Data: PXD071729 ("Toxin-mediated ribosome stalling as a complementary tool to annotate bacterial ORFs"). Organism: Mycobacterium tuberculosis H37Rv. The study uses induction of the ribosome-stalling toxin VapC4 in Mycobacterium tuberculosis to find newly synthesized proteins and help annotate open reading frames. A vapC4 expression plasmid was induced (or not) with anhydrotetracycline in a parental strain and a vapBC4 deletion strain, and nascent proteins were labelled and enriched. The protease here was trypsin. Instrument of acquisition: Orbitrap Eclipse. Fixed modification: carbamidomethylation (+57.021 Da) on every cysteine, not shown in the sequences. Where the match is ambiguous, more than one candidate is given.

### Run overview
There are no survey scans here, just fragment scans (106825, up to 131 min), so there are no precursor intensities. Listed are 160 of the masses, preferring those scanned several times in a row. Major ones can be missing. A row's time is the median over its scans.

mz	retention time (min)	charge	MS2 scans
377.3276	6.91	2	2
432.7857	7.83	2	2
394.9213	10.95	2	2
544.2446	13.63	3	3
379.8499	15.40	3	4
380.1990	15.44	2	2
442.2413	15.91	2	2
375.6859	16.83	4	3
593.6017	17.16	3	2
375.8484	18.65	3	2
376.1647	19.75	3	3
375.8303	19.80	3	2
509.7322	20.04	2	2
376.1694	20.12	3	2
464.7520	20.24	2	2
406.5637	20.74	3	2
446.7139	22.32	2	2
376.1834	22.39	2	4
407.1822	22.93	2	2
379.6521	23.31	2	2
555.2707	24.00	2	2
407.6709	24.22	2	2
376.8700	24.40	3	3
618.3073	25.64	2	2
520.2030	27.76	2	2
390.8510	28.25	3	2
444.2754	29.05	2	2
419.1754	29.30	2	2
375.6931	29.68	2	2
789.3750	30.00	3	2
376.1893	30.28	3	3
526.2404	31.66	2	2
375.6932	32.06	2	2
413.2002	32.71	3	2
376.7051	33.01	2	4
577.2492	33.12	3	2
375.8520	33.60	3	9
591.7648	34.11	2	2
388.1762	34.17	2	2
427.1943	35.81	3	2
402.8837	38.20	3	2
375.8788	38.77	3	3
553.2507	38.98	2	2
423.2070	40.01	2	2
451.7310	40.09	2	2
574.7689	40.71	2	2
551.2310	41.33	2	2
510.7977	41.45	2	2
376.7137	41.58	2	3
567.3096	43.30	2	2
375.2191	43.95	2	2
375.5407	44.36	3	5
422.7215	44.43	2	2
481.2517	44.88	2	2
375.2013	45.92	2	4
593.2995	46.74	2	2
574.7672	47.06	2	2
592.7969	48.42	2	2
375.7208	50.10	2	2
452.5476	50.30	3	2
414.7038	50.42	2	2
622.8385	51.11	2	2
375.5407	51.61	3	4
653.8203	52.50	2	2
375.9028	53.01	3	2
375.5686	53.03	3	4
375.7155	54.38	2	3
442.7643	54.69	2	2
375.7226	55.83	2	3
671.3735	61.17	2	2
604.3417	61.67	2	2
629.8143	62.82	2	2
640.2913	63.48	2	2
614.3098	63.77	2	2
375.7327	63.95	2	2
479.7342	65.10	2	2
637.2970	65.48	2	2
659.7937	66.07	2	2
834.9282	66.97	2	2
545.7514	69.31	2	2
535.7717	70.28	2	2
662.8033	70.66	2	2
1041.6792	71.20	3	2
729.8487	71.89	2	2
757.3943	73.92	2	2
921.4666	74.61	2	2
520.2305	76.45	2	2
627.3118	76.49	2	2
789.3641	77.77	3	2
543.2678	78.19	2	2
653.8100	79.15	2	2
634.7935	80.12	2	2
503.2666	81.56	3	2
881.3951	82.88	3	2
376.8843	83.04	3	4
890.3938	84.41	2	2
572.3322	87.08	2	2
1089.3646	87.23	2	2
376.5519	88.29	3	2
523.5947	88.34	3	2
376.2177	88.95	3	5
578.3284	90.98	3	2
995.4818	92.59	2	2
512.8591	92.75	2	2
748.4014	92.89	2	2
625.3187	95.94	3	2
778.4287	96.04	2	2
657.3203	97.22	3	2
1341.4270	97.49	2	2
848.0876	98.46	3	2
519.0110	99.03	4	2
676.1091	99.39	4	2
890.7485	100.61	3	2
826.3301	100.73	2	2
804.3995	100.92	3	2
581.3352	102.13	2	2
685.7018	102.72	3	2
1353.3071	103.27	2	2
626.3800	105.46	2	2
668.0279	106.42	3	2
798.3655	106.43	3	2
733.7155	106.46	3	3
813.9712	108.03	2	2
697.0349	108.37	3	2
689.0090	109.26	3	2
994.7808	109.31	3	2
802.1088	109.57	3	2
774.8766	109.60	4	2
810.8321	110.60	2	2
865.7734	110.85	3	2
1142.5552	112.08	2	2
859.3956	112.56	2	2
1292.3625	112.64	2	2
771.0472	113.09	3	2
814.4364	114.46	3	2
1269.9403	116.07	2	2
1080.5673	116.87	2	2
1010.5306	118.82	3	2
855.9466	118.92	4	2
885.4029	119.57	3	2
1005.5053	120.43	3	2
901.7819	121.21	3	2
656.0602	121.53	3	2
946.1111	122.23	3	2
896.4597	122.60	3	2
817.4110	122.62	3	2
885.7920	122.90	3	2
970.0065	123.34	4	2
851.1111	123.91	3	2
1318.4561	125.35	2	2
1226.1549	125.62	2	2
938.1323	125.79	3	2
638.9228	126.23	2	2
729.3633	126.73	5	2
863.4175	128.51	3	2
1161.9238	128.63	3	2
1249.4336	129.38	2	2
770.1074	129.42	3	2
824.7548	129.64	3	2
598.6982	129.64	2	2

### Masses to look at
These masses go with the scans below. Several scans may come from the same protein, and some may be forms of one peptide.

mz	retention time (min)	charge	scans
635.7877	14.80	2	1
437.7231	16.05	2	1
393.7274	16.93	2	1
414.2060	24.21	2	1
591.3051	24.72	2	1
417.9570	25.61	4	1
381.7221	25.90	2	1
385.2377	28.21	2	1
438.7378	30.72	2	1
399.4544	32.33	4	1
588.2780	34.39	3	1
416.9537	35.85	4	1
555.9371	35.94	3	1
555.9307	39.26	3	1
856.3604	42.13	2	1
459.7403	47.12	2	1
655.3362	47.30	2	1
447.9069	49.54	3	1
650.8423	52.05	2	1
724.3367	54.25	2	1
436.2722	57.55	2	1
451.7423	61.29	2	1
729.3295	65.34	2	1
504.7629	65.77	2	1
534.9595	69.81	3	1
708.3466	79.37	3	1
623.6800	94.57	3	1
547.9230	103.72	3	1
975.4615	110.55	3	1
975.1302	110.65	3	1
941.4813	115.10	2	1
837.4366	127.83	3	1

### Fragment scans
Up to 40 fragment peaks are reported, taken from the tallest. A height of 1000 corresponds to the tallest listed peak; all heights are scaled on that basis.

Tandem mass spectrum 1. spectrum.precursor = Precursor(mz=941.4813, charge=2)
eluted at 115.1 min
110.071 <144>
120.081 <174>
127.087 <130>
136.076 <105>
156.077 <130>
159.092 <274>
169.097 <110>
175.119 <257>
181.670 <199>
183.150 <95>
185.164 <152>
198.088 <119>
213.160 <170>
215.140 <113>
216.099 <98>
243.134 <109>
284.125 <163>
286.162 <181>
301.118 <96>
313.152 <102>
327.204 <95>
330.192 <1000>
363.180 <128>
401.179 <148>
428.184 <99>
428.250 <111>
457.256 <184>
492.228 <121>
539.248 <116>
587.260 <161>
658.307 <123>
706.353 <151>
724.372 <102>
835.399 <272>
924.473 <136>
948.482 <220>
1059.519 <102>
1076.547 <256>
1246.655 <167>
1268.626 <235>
Annotation:
156.077 → y1
401.179 → y4
587.260 → y5
1268.626 → y12
835.399 → y15 2+
213.160 → b2
327.204 → b3
428.250 → b4
185.164 → a2
284.125 → PAD internal
110.071 → Imm-H
159.092 → Imm-W
First choice: IVNTWPADTLLAWTGSH
Estimated confidence: very strong, 99%
Other candidates: none

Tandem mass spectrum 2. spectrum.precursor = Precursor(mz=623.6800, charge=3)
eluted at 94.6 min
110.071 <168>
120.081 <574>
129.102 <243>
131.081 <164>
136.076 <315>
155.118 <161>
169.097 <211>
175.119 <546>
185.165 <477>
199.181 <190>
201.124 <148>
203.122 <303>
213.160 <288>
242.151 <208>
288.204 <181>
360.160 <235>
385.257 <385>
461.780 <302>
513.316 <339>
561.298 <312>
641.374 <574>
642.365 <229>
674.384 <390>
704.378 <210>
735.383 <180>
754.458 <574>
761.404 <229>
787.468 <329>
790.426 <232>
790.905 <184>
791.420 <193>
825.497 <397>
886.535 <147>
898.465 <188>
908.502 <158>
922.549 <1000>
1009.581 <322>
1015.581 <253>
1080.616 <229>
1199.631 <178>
Annotation:
175.119 → y1
288.204 → y2
385.257 → y3
513.316 → y4
641.374 → y5
754.458 → y6
825.497 → y7
922.549 → y8
461.780 → y8 2+
1009.581 → y9
1080.616 → y10
213.160 → b2
185.165 → a2
169.097 → PA internal
242.151 → LQ internal
120.081 → Imm-F
First choice: VLVDNTFASPALQQPLR
Estimated confidence: very strong, 99%
Other candidates: none

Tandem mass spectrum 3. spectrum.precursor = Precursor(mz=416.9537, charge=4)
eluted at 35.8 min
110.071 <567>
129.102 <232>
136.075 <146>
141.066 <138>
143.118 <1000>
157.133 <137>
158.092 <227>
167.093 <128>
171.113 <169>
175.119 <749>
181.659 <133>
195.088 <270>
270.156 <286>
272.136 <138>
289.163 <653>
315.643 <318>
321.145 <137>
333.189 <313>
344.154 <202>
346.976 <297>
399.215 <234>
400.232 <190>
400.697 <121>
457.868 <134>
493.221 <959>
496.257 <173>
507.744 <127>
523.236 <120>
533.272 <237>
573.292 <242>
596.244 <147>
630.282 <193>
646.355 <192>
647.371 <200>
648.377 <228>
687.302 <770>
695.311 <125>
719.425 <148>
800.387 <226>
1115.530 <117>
Annotation:
175.119 → y1
333.189 → y3
493.221 → y4
630.282 → y5
315.643 → y5 2+
687.302 → y6
344.154 → y6 2+
800.387 → y7
400.697 → y7 2+
507.744 → y9 2+
1115.530 → y10
171.113 → b2
158.092 → y1-NH3
143.118 → a2
167.093 → GH-CO internal
195.088 → GH internal
110.071 → Imm-H
First choice: AVANGHTDVLGHCTGR
Estimated confidence: very strong, 99%
Other candidates: none

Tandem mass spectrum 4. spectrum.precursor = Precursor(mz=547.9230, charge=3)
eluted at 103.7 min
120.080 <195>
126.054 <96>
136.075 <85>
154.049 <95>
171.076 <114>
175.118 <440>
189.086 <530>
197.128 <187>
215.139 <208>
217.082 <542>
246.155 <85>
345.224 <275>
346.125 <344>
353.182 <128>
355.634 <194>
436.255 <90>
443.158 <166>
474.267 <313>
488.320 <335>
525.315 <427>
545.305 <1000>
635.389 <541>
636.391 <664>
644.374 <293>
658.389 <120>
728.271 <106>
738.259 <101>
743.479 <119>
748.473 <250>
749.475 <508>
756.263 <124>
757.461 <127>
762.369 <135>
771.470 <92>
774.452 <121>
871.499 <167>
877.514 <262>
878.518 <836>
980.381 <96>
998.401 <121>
Annotation: no ion series assigned
First choice: not identified
Some peaks fit a peptide that may have been co-isolated: SEELFSLLR (2+, m/z 547.30): y1 175.118, b2 217.082, b3 346.125, y4 488.320, y5 635.389, y6 748.473, y7 877.514

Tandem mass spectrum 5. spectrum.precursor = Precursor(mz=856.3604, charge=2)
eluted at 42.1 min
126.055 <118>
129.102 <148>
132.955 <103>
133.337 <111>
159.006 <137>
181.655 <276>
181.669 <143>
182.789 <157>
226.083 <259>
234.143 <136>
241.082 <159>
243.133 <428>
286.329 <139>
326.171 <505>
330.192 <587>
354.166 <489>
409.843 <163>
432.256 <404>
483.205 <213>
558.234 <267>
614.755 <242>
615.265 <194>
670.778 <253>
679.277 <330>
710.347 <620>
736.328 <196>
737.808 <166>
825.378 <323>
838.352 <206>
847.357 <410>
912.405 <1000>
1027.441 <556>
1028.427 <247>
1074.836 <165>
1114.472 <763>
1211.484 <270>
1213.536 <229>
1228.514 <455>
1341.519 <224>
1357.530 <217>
Annotation: no ion series assigned
First choice: none found

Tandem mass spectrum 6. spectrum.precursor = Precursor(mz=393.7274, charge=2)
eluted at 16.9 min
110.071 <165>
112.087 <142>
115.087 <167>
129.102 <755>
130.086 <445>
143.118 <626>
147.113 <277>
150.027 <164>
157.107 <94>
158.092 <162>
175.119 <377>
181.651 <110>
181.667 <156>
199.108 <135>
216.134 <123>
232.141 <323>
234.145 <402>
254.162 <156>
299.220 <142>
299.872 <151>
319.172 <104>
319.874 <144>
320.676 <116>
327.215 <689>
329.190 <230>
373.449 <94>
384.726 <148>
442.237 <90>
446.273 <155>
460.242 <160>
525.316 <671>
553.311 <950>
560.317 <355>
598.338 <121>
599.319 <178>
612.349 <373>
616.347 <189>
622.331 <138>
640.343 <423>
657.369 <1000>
Annotation:
147.113 → y1
234.145 → y2
460.242 → y4
616.347 → y5
327.215 → b3
553.311 → b5
640.343 → b6
320.676 → b6 2+
129.102 → y1-H2O
130.086 → y1-NH3
216.134 → y2-H2O
598.338 → y5-H2O
599.319 → y5-NH3
622.331 → b6-H2O
143.118 → a2
299.220 → a3
525.316 → a5
612.349 → a6
384.726 → precursor-H2O 2+
254.162 → RP internal
112.087 → Imm-R-NH3
First choice: GIRPESK
Estimated confidence: strong, 95%
Other candidates: none

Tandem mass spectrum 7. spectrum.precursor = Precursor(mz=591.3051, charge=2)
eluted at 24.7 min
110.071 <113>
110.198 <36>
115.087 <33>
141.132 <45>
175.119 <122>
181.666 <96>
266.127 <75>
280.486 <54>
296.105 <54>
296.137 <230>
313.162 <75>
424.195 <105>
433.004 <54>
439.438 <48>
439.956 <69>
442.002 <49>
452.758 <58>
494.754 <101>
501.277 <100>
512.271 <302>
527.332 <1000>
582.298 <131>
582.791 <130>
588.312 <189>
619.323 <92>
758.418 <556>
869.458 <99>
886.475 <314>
Annotation:
175.119 → y1
501.277 → y5
588.312 → y6
758.418 → y8
886.475 → y9
512.271 → y10 2+
296.137 → b3
424.195 → b4
869.458 → y9-NH3
582.298 → precursor-H2O 2+
582.791 → precursor-NH3 2+
266.127 → HQ internal
110.071 → Imm-H
First choice: TGHQGISGPATR
Estimated confidence: very strong, 99%
Other candidates: none

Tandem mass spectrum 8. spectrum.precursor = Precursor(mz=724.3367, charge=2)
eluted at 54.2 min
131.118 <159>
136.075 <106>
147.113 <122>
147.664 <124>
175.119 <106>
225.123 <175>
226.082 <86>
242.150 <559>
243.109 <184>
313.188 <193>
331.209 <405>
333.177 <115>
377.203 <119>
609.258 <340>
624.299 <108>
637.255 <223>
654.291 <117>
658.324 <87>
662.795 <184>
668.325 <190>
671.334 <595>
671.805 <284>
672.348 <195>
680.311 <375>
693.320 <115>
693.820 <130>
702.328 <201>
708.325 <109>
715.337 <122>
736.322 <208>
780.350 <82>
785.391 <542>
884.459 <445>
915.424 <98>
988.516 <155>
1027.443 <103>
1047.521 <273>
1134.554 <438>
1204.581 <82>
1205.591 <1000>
Annotation:
147.113 → y1
377.203 → y3
668.325 → y5
243.109 → b2
780.350 → b7
226.082 → b2-NH3
715.337 → precursor-H2O 2+
136.075 → Imm-Y
First choice: NQAETLVYQTEK with an aluminium ion in place of three protons (+23.958 Da) (unlocalised)
Estimated confidence: very weak, 30%
Other candidates: another sequence or form, moderate, 70%

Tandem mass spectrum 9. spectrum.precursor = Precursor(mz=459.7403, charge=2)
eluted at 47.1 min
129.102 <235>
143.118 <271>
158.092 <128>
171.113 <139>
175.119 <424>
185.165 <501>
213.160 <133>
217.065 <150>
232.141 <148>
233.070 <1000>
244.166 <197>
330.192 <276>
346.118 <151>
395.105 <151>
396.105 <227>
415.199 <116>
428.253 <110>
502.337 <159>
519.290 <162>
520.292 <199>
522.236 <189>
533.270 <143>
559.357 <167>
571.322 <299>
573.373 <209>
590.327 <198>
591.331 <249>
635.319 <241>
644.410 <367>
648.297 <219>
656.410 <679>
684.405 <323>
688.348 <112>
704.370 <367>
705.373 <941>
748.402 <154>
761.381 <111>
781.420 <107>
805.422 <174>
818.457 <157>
Annotation:
175.119 → y1
559.357 → y5
656.410 → y6
158.092 → y1-NH3
First choice: M(+15.99)DPVTALR
Estimated confidence: strong, 90%
Other candidates: none

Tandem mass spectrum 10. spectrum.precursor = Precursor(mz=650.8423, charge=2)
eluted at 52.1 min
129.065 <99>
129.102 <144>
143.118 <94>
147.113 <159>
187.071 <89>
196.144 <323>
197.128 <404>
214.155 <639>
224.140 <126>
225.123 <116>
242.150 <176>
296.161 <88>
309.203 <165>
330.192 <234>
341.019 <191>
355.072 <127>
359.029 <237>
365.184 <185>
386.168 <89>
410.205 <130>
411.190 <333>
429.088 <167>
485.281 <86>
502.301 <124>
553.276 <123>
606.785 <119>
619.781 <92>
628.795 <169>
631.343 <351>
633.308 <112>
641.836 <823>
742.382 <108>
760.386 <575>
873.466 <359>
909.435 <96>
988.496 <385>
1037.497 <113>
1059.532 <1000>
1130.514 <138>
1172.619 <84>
Annotation:
147.113 → y1
502.301 → y4
631.343 → y5
760.386 → y6
873.466 → y7
988.496 → y8
1059.532 → y9
1172.619 → y10
242.150 → b2
129.102 → y1-H2O
742.382 → y6-H2O
224.140 → b2-H2O
225.123 → b2-NH3
296.161 → b3-NH3
410.205 → b4-H2O
411.190 → b4-NH3
909.435 → b8-H2O
1037.497 → b9-H2O
214.155 → a2
641.836 → precursor-H2O 2+
187.071 → AD internal
386.168 → EQQ internal
First choice: QIADLEEQQVK
Estimated confidence: very strong, 99%
Other candidates: none

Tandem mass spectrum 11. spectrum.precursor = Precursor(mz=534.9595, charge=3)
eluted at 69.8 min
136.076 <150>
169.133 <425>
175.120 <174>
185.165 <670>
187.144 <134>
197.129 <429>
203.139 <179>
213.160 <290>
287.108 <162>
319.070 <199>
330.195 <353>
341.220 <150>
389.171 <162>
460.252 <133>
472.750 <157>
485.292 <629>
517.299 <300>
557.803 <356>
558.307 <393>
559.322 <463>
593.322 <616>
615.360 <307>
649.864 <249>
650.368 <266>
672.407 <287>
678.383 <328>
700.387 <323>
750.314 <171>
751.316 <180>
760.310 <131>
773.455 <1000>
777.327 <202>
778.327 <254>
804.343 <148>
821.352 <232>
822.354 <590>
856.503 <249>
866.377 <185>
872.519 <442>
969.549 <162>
Annotation: no ion series assigned
First choice: no peptide assigned
Some peaks fit a peptide that may have been co-isolated: VPVTIVVGER (2+, m/z 534.83): y1 175.120, b2 197.129, y4 460.252, y5 559.322, y6 672.407, y7 773.455, y8 872.519

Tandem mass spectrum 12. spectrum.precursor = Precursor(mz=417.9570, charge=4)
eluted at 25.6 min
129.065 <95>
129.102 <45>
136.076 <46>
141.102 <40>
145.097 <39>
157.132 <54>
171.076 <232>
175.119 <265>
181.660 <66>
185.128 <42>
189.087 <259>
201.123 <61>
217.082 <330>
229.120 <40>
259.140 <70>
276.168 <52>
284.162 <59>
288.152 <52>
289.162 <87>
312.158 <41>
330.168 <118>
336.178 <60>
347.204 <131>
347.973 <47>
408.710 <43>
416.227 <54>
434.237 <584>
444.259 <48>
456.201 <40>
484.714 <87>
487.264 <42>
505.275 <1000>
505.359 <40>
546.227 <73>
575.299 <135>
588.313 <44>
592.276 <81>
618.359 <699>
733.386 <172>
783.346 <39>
Compared with scan 7, this peptide measures about 487.20 Da heavier. Recurring here: that scan's y1 and y6. Moved by the same mass: that scan's b3 to 783.346 (b7 here).
Annotation:
175.119 → y1
276.168 → y2
347.204 → y3
444.259 → y4
588.313 → y6
217.082 → b2
783.346 → b7
456.201 → b8 2+
484.714 → b9 2+
259.140 → y2-NH3
189.087 → a2
First choice: SEDRTGHQGISGPATR
Estimated confidence: very strong, 99%
Other candidates: none
Probably co-isolated: TDLAGTTR (2+, m/z 417.72): b3 330.168, y4 434.237, y5 505.275, y6 618.359, y7 733.386

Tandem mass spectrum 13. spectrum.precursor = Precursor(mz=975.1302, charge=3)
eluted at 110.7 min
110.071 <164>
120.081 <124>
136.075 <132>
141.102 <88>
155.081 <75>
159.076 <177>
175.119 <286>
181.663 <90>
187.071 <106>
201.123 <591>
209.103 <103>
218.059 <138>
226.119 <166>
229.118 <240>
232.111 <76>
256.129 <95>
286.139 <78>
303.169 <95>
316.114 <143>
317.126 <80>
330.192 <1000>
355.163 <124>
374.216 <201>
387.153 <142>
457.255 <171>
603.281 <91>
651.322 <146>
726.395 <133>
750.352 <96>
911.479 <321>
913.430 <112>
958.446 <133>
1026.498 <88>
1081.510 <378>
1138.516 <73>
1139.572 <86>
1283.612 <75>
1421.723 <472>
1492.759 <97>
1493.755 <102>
Annotation:
175.119 → y1
374.216 → y3
651.322 → y6
911.479 → y8
1026.498 → y9
1139.572 → y10
1421.723 → y13
1492.759 → y14
229.118 → b2
286.139 → b3
201.123 → a2
155.081 → PG internal
159.076 → DA-CO internal
187.071 → DA internal
209.103 → AH internal
218.059 → GC internal
226.119 → APG internal
317.126 → GCV internal
110.071 → Imm-H
120.081 → Imm-F
136.075 → Imm-Y
1493.755 → y14 isotope
First choice: DIGCVFSIDTDAHAPGQLDFLGYGAQR
Estimated confidence: strong, 90%
Other candidates: none

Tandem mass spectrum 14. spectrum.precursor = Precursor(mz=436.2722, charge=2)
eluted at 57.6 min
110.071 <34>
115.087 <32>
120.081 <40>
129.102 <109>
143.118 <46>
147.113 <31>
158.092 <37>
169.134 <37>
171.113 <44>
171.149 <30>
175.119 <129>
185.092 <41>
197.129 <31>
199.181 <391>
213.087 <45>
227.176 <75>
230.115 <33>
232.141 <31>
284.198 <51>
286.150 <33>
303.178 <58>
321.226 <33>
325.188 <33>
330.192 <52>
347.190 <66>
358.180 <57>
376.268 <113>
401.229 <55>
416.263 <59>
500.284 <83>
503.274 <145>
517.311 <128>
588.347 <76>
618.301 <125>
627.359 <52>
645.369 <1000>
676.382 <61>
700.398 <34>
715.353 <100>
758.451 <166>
Annotation:
175.119 → y1
232.141 → y2
303.178 → y3
416.263 → y4
517.311 → y5
588.347 → y6
645.369 → y7
758.451 → y8
227.176 → b2
284.198 → b3
158.092 → y1-NH3
286.150 → y3-NH3
500.284 → y5-NH3
627.359 → y7-H2O
199.181 → a2
143.118 → LG-CO internal
171.113 → LG internal
230.115 → GAT internal
First choice: LLGATIAGR
Estimated confidence: very strong, 99%
Other candidates: none

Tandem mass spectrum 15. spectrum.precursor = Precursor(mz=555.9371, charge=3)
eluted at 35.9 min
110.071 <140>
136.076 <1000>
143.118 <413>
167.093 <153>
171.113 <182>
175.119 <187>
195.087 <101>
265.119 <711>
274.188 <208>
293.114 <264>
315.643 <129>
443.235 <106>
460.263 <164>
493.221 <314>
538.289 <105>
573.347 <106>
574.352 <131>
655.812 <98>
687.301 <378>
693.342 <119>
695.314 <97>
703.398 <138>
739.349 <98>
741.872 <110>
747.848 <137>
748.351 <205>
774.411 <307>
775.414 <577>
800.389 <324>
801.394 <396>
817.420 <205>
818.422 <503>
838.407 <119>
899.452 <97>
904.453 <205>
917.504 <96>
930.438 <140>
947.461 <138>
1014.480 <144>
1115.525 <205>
Annotation:
175.119 → y1
493.221 → y4
315.643 → y5 2+
687.301 → y6
800.389 → y7
899.452 → y8
1014.480 → y9
1115.525 → y10
747.848 → y14 2+
171.113 → b2
143.118 → a2
110.071 → Imm-H
748.351 → y14 2+ isotope
801.394 → y7 isotope
First choice: AVANGHTDVLGHCTGR selected as M+1
Estimated confidence: very strong, 99%
Other candidates: none

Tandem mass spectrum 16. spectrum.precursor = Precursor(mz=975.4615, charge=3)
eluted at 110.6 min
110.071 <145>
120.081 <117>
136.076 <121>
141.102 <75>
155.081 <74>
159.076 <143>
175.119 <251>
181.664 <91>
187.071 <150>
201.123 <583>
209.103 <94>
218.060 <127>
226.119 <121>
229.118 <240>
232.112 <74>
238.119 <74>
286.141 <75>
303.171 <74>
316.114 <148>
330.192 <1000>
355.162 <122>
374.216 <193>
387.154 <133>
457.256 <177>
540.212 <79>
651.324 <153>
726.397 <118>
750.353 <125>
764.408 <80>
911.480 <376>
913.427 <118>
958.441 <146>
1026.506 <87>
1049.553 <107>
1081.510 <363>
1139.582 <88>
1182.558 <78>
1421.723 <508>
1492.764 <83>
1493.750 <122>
Annotation:
175.119 → y1
374.216 → y3
651.324 → y6
764.408 → y7
911.480 → y8
1026.506 → y9
1139.582 → y10
1421.723 → y13
1492.764 → y14
229.118 → b2
286.141 → b3
201.123 → a2
155.081 → PG internal
159.076 → DA-CO internal
187.071 → DA internal
209.103 → AH internal
218.060 → GC internal
226.119 → APG internal
110.071 → Imm-H
120.081 → Imm-F
136.076 → Imm-Y
First choice: DIGCVFSIDTDAHAPGQLDFLGYGAQR selected as M+1
Estimated confidence: strong, 90%
Other candidates: none

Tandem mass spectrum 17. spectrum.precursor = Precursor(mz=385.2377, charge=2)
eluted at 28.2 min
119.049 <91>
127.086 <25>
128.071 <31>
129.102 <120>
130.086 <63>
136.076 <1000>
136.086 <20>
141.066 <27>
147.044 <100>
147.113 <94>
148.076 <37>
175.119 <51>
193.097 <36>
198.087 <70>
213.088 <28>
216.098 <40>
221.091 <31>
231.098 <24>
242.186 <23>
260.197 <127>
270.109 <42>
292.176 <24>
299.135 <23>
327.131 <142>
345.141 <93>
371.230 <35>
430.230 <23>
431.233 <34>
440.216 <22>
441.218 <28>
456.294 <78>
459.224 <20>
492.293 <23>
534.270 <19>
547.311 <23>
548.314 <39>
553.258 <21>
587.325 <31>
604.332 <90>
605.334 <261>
Annotation: no ion series assigned
First choice: no peptide assigned

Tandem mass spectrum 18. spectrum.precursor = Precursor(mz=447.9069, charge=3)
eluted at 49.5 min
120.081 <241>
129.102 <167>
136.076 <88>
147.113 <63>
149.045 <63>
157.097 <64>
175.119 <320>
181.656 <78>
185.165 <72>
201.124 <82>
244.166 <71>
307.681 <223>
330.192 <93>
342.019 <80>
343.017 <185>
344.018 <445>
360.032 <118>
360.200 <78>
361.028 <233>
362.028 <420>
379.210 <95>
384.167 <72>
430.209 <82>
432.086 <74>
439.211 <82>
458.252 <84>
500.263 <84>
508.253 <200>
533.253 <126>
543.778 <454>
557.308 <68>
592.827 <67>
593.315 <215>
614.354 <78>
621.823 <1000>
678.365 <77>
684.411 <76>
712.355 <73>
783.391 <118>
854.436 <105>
Annotation:
175.119 → y1
458.252 → y3
614.354 → y4
307.681 → y4 2+
500.263 → y8 2+
543.778 → y9 2+
593.315 → y10 2+
621.823 → y11 2+
157.097 → b2
712.355 → y5-NH3
783.391 → y6-NH3
854.436 → y7-NH3
129.102 → a2
First choice: VGVSQAADRPWR
Estimated confidence: very strong, 99%
Other candidates: none

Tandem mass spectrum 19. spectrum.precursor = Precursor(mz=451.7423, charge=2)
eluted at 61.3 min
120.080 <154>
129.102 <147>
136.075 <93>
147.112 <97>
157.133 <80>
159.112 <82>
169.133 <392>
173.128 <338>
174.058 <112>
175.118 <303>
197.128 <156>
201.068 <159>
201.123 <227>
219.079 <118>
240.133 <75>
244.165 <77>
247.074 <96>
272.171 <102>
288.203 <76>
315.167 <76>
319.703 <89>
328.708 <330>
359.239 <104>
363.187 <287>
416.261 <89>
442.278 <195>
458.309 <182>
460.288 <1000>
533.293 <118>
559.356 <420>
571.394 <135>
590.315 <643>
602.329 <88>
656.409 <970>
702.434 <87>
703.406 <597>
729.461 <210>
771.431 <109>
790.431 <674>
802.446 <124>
Compared with scan 9, this peptide measures about 16.00 Da lighter. Recurring here: scan 9's y1, y5 and y6.
Annotation:
175.118 → y1
288.203 → y2
359.239 → y3
460.288 → y4
559.356 → y5
656.409 → y6
328.708 → y6 2+
771.431 → y7
247.074 → b2
442.278 → y4-H2O
319.703 → y6-H2O 2+
219.079 → a2
169.133 → PV-CO internal
197.128 → PV internal
First choice: MDPVTALR
Estimated confidence: very strong, 99%
Other candidates: none
Probably co-isolated: LSLGGISEK (2+, m/z 452.26): y1 147.112, b2 201.123, y3 363.187, y5 533.293, y6 590.315, y8 790.431

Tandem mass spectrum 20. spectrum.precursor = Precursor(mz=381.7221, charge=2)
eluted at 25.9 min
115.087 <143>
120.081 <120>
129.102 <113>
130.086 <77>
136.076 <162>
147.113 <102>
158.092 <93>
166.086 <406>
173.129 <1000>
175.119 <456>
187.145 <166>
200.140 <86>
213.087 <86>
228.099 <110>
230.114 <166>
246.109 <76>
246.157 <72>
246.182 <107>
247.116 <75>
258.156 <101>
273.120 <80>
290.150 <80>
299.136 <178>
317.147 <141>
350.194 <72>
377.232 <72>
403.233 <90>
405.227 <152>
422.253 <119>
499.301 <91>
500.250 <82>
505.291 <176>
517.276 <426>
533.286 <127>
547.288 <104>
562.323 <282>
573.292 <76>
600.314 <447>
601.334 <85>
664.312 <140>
Annotation:
147.113 → y1
246.182 → y2
562.323 → y6
129.102 → y1-H2O
130.086 → y1-NH3
173.129 → a2
228.099 → SGT-H2O internal
230.114 → GTA internal
246.109 → SGT internal
317.147 → SGTA internal
First choice: SISGTAVK
Estimated confidence: strong, 90%
Other candidates: none

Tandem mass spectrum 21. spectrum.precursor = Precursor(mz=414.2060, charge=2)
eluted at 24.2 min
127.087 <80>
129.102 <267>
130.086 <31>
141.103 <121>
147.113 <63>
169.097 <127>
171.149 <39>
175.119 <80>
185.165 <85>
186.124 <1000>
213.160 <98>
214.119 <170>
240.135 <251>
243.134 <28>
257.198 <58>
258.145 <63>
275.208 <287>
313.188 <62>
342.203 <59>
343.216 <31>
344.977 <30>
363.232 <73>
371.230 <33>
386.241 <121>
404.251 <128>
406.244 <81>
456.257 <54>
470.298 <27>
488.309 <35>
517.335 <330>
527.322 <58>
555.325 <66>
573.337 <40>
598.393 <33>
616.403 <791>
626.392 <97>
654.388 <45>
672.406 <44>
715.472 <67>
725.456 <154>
Annotation: no ion series assigned
First choice: not identified

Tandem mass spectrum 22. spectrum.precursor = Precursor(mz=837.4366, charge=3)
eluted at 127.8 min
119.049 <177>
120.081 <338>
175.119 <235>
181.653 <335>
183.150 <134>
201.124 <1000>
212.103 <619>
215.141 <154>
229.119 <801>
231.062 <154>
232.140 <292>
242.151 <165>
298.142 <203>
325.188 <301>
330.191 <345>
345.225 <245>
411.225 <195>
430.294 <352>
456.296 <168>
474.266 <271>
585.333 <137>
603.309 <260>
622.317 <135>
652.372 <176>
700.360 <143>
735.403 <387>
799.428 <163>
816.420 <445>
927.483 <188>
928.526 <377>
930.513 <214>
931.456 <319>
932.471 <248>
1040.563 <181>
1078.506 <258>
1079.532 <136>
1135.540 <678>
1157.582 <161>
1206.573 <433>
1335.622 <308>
Annotation:
175.119 → y1
232.140 → y2
345.225 → y3
474.266 → y4
603.309 → y5
816.420 → y7
931.456 → y8
1078.506 → y9
1135.540 → y10
1206.573 → y11
1335.622 → y12
229.119 → b2
652.372 → b6
932.471 → b9-NH3
201.124 → a2
212.103 → PN internal
298.142 → PAE internal
325.188 → PNI internal
411.225 → IPAE internal
622.317 → PNIPAE internal
120.081 → Imm-F
First choice: DLVPNIPAELLEAGFDNVEEIGR
Estimated confidence: strong, 90%
Other candidates: none

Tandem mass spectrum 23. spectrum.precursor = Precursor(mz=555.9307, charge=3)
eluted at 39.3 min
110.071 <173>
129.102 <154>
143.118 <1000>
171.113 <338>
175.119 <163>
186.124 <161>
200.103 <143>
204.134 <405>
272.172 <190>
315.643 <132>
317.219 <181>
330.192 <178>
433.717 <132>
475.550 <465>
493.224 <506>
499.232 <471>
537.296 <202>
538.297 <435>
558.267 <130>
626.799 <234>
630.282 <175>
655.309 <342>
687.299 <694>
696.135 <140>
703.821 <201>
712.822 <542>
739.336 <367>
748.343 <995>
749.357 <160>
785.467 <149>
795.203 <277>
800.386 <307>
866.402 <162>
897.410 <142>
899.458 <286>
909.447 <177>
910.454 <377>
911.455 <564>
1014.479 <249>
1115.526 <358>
Relative to scan 3, the neutral mass is about 0.98 Da heavier. Recurring here: scan 3's b2, y1, y4, y5, y5 2+, y6, y7 and y10.
Annotation:
175.119 → y1
493.224 → y4
630.282 → y5
315.643 → y5 2+
687.299 → y6
800.386 → y7
899.458 → y8
1014.479 → y9
1115.526 → y10
558.267 → y10 2+
626.799 → y11 2+
655.309 → y12 2+
712.822 → y13 2+
475.550 → y13 3+
748.343 → y14 2+
171.113 → b2
866.402 → b9
499.232 → y9-NH3 2+
703.821 → y13-H2O 2+
739.336 → y14-H2O 2+
143.118 → a2
110.071 → Imm-H
First choice: AVAN(+0.98)GHTDVLGHCTGR
Estimated confidence: very strong, 99%
Other candidates: none

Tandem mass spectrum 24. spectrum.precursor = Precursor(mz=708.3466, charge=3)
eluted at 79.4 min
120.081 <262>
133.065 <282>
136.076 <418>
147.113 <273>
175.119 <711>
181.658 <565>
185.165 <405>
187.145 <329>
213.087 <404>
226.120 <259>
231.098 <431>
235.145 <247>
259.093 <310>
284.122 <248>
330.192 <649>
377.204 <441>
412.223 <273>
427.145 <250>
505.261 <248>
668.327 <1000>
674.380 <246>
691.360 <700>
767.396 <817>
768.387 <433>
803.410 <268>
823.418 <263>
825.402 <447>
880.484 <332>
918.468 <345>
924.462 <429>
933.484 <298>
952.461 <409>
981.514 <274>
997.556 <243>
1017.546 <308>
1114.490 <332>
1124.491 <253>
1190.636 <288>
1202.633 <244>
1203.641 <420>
Annotation:
147.113 → y1
377.204 → y3
505.261 → y4
668.327 → y5
767.396 → y6
880.484 → y7
981.514 → y8
259.093 → b2
924.462 → y16-NH3 2+
427.145 → b4-H2O
1124.491 → b10-H2O
231.098 → a2
136.076 → Imm-Y
First choice: EEADVRNQAETLVYQTEK
Estimated confidence: strong, 90%
Other candidates: none

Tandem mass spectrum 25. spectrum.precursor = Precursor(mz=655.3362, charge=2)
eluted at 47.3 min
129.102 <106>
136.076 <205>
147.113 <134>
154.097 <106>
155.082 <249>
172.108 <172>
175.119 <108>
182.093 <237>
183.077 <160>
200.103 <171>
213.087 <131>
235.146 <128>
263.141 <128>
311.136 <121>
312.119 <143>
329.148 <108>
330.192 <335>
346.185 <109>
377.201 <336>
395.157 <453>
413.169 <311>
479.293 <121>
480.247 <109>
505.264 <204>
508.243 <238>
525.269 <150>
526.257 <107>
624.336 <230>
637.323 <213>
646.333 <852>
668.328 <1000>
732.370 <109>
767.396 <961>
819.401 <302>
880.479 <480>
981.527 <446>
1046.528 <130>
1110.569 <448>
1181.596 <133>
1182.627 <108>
Relative to scan 24, this peptide measures about 813.36 Da lighter. Recurring here: that scan's y1, y3, y4, y5, y6, y7 and y8.
Annotation:
147.113 → y1
377.201 → y3
505.264 → y4
668.328 → y5
767.396 → y6
880.479 → y7
981.527 → y8
1110.569 → y9
1181.596 → y10
200.103 → b2
329.148 → b3
129.102 → y1-H2O
182.093 → b2-H2O
183.077 → b2-NH3
311.136 → b3-H2O
312.119 → b3-NH3
413.169 → b4-NH3
525.269 → b5-H2O
526.257 → b5-NH3
624.336 → b6-H2O
172.108 → a2
646.333 → precursor-H2O 2+
235.146 → VY-CO internal
263.141 → VY internal
136.076 → Imm-Y
First choice: QAETLVYQTEK
Estimated confidence: very strong, 99%
Other candidates: none

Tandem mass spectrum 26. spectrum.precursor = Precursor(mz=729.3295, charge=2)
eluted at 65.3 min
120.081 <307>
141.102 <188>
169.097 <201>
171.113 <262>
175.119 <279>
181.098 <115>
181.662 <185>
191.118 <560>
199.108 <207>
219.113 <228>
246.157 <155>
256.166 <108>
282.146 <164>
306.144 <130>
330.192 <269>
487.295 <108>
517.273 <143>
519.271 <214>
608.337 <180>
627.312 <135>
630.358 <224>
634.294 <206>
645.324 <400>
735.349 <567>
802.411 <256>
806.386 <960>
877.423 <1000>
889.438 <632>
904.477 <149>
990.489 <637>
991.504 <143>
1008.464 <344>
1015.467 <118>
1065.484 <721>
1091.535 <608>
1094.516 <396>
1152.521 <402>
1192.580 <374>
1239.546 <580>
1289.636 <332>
Annotation:
175.119 → y1
519.271 → y4
634.294 → y5
735.349 → y6
806.386 → y7
877.423 → y8
1008.464 → y9
1065.484 → y10
1152.521 → y11
1239.546 → y12
219.113 → b2
306.144 → b3
191.118 → a2
120.081 → Imm-F
First choice: AFSSGMAATDCALR
Estimated confidence: very strong, 99%
Other candidates: none

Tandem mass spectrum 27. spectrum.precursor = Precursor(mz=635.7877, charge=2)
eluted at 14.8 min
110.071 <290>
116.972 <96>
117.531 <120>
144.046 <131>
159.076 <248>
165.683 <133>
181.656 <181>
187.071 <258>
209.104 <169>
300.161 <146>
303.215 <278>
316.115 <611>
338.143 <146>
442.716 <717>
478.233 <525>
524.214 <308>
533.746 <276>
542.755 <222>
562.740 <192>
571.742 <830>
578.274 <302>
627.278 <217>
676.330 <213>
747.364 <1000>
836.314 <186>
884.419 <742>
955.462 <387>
Annotation:
303.215 → y2
676.330 → y5
747.364 → y6
884.419 → y7
442.716 → y7 2+
955.462 → y8
478.233 → y8 2+
542.755 → y9 2+
578.274 → y10 2+
187.071 → b2
316.115 → b3
524.214 → b5
562.740 → b10 2+
533.746 → y9-H2O 2+
159.076 → a2
627.278 → precursor-NH3 2+
209.104 → AH internal
110.071 → Imm-H
First choice: DAEAHAEEDRK
Estimated confidence: very strong, 99%
Other candidates: none

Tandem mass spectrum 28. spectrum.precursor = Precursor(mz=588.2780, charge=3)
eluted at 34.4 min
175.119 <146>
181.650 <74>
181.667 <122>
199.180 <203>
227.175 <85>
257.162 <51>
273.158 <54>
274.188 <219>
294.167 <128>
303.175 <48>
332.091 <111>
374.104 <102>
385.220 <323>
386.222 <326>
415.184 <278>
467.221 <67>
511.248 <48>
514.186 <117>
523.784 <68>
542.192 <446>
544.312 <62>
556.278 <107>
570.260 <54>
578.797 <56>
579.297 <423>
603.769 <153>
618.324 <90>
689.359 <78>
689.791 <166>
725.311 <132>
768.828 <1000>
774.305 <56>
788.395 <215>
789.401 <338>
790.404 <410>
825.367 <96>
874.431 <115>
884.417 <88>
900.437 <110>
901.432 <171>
Annotation:
175.119 → y1
303.175 → y2
467.221 → y7 2+
603.769 → y10 2+
689.791 → y12 2+
725.311 → y13 2+
768.828 → y14 2+
825.367 → y15 2+
227.175 → b2
199.180 → a2
First choice: LLSAGDSADRDQACQR
Estimated confidence: very strong, 99%
Other candidates: none

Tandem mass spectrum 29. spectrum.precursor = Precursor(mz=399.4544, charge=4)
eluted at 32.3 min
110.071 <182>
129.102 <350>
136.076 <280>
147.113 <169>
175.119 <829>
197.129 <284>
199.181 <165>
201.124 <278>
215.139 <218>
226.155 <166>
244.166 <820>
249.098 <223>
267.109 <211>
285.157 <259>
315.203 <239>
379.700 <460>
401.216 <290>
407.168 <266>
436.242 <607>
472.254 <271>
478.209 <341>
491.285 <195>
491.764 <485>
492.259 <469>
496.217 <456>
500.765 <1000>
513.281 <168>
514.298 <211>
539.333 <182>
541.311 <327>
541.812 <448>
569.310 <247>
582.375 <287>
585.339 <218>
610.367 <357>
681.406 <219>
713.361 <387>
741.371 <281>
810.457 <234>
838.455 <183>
Annotation:
175.119 → y1
401.216 → y3
379.700 → y6 2+
436.242 → y7 2+
500.765 → y8 2+
267.109 → b2
496.217 → b5
741.371 → y6-NH3
249.098 → b2-H2O
407.168 → b4-H2O
478.209 → b5-H2O
110.071 → Imm-H
First choice: EHGTAVEINSRPER
Estimated confidence: very strong, 99%
Other candidates: none
Probably co-isolated: LARPTAAAQAPK (3+, m/z 398.90): y1 147.113, y2 244.166, y3 315.203, y5 514.298, b5 539.333, y6 585.339, b6 610.367, b7 681.406

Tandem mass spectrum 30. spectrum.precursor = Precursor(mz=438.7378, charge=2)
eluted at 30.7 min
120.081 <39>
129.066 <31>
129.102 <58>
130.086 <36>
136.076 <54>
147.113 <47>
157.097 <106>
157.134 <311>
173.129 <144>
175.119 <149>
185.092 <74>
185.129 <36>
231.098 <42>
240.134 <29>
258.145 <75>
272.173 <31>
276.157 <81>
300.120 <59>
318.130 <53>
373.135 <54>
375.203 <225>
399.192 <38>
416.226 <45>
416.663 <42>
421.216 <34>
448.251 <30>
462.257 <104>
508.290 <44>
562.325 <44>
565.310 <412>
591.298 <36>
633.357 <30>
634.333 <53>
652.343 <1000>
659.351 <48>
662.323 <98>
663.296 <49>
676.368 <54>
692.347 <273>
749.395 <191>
Annotation:
147.113 → y1
276.157 → y2
462.257 → y4
591.298 → y5
692.347 → y6
185.129 → b2
129.102 → y1-H2O
130.086 → y1-NH3
258.145 → y2-H2O
157.134 → a2
300.120 → TES-H2O internal
318.130 → TES internal
First choice: AITESVEK
Estimated confidence: very strong, 98%
Other candidates: none
Probably co-isolated: GAPSGAYVR (2+, m/z 439.23): b2 129.066, y1 175.119, y4 508.290, y5 565.310, y6 652.343, y7 749.395

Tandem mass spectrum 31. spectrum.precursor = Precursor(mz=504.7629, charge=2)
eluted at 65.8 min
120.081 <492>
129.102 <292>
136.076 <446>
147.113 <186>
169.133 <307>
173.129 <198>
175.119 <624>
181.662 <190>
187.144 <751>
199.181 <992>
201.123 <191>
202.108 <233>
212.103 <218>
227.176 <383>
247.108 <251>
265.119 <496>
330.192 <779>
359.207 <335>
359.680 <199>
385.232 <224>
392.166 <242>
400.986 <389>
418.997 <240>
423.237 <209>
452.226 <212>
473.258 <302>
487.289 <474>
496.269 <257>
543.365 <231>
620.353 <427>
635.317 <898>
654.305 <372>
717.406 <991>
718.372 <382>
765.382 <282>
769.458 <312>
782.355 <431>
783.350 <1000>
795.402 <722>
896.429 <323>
Annotation:
175.119 → y1
423.237 → y3
635.317 → y5
782.355 → y6
227.176 → b2
199.181 → a2
120.081 → Imm-F
First choice: LIM(+15.99)PDFTR
Estimated confidence: very strong, 99%
Other candidates: none

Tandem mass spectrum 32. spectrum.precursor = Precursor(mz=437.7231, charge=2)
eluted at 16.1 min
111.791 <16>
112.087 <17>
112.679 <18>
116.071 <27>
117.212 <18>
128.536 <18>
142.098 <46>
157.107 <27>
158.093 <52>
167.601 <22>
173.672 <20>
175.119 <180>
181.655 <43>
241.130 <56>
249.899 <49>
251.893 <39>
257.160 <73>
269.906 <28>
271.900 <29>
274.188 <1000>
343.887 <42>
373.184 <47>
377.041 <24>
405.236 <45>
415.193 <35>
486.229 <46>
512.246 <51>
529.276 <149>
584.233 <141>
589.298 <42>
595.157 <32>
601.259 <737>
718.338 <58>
Annotation:
175.119 → y1
274.188 → y2
589.298 → y5
718.338 → y6
415.193 → b3
486.229 → b4
601.259 → b5
157.107 → y1-H2O
158.093 → y1-NH3
257.160 → y2-NH3
584.233 → b5-NH3
112.087 → Imm-R-NH3
First choice: REEADVR
Estimated confidence: very strong, 99%
Other candidates: none

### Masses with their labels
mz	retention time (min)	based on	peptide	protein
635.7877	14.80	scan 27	DAEAHAEEDRK	dnaK
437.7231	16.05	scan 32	REEADVR	dnaK
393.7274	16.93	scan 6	GIRPESK	Polymerase/histidinol phosphatase N-terminal domain-containing protein (P96221)
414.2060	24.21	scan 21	unknown	-
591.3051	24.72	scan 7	TGHQGISGPATR	metB
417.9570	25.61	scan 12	SEDRTGHQGISGPATR	metB
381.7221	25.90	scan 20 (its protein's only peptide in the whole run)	SISGTAVK	lprC (rests on one peptide)
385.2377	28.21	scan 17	unknown	-
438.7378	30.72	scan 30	AITESVEK	Possible conserved membrane protein (P96376)
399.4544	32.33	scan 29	EHGTAVEINSRPER	Polymerase/histidinol phosphatase N-terminal domain-containing protein (P96221)
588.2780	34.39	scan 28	LLSAGDSADRDQACQR	pknK
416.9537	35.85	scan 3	AVANGHTDVLGHCTGR	Polymerase/histidinol phosphatase N-terminal domain-containing protein (P96221)
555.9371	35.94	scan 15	AVANGHTDVLGHCTGR selected as M+1	Polymerase/histidinol phosphatase N-terminal domain-containing protein (P96221)
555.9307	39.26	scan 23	AVAN(+0.98)GHTDVLGHCTGR	Polymerase/histidinol phosphatase N-terminal domain-containing protein (P96221)
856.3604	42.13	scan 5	unknown	-
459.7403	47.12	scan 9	M(+15.99)DPVTALR	Polymerase/histidinol phosphatase N-terminal domain-containing protein (P96221)
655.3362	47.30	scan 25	QAETLVYQTEK	dnaK
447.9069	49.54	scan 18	VGVSQAADRPWR	Rv1688
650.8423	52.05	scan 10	QIADLEEQQVK	Possible conserved membrane protein (P96376)
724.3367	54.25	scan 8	NQAETLVYQTEK plus an aluminium ion in place of three protons (+23.958 Da), site not determined (only a guess)	dnaK, if the peptide is right
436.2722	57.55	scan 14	LLGATIAGR	Rv1688
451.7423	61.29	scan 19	MDPVTALR	Polymerase/histidinol phosphatase N-terminal domain-containing protein (P96221)
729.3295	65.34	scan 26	AFSSGMAATDCALR	metB
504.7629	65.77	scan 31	LIM(+15.99)PDFTR	Rv1288
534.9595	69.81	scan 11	unknown	-
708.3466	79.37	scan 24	EEADVRNQAETLVYQTEK	dnaK
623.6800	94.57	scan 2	VLVDNTFASPALQQPLR	metB
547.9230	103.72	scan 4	unknown	-
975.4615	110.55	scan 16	DIGCVFSIDTDAHAPGQLDFLGYGAQR selected as M+1	Polymerase/histidinol phosphatase N-terminal domain-containing protein (P96221)
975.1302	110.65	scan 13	DIGCVFSIDTDAHAPGQLDFLGYGAQR	Polymerase/histidinol phosphatase N-terminal domain-containing protein (P96221)
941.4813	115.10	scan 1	IVNTWPADTLLAWTGSH	Polymerase/histidinol phosphatase N-terminal domain-containing protein (P96221)
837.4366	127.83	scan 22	DLVPNIPAELLEAGFDNVEEIGR	pknK

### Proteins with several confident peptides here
- Scans 1, 3, 6, 9, 13, 15, 16, 19, 23 and 29: 6 peptides of Polymerase/histidinol phosphatase N-terminal domain-containing protein (Rv3856c, P96221). These scans cover residues 1-8, 216-231, 238-244, 256-269, 282-308 and 319-335 of its 335 residues.
- Scans 2, 7, 12 and 26: 4 peptides of Cystathionine gamma-synthase (metB, P9WGB7). These scans cover residues 2-17, 82-95 and 180-196 of its 388 residues.
- Scans 10 and 30: 2 peptides of Possible conserved membrane protein (Rv1024, P96376). These scans cover residues 63-70 and 124-134 of its 228 residues.
- Scans 14 and 18: 2 peptides of Putative 3-methyladenine DNA glycosylase (Rv1688, P9WJP7). These scans cover residues 17-25 and 167-178 of its 203 residues.
- Scans 22 and 28: 2 peptides of Serine/threonine-protein kinase PknK (pknK, P9WI65). These scans cover residues 12-34 and 1032-1047 of its 1110 residues.
- Scans 24, 25, 27 and 32: 4 peptides of Chaperone protein DnaK (dnaK, P9WMJ9). These scans cover residues 492-502 and 504-522 of its 625 residues. Scan 8 may belong here too.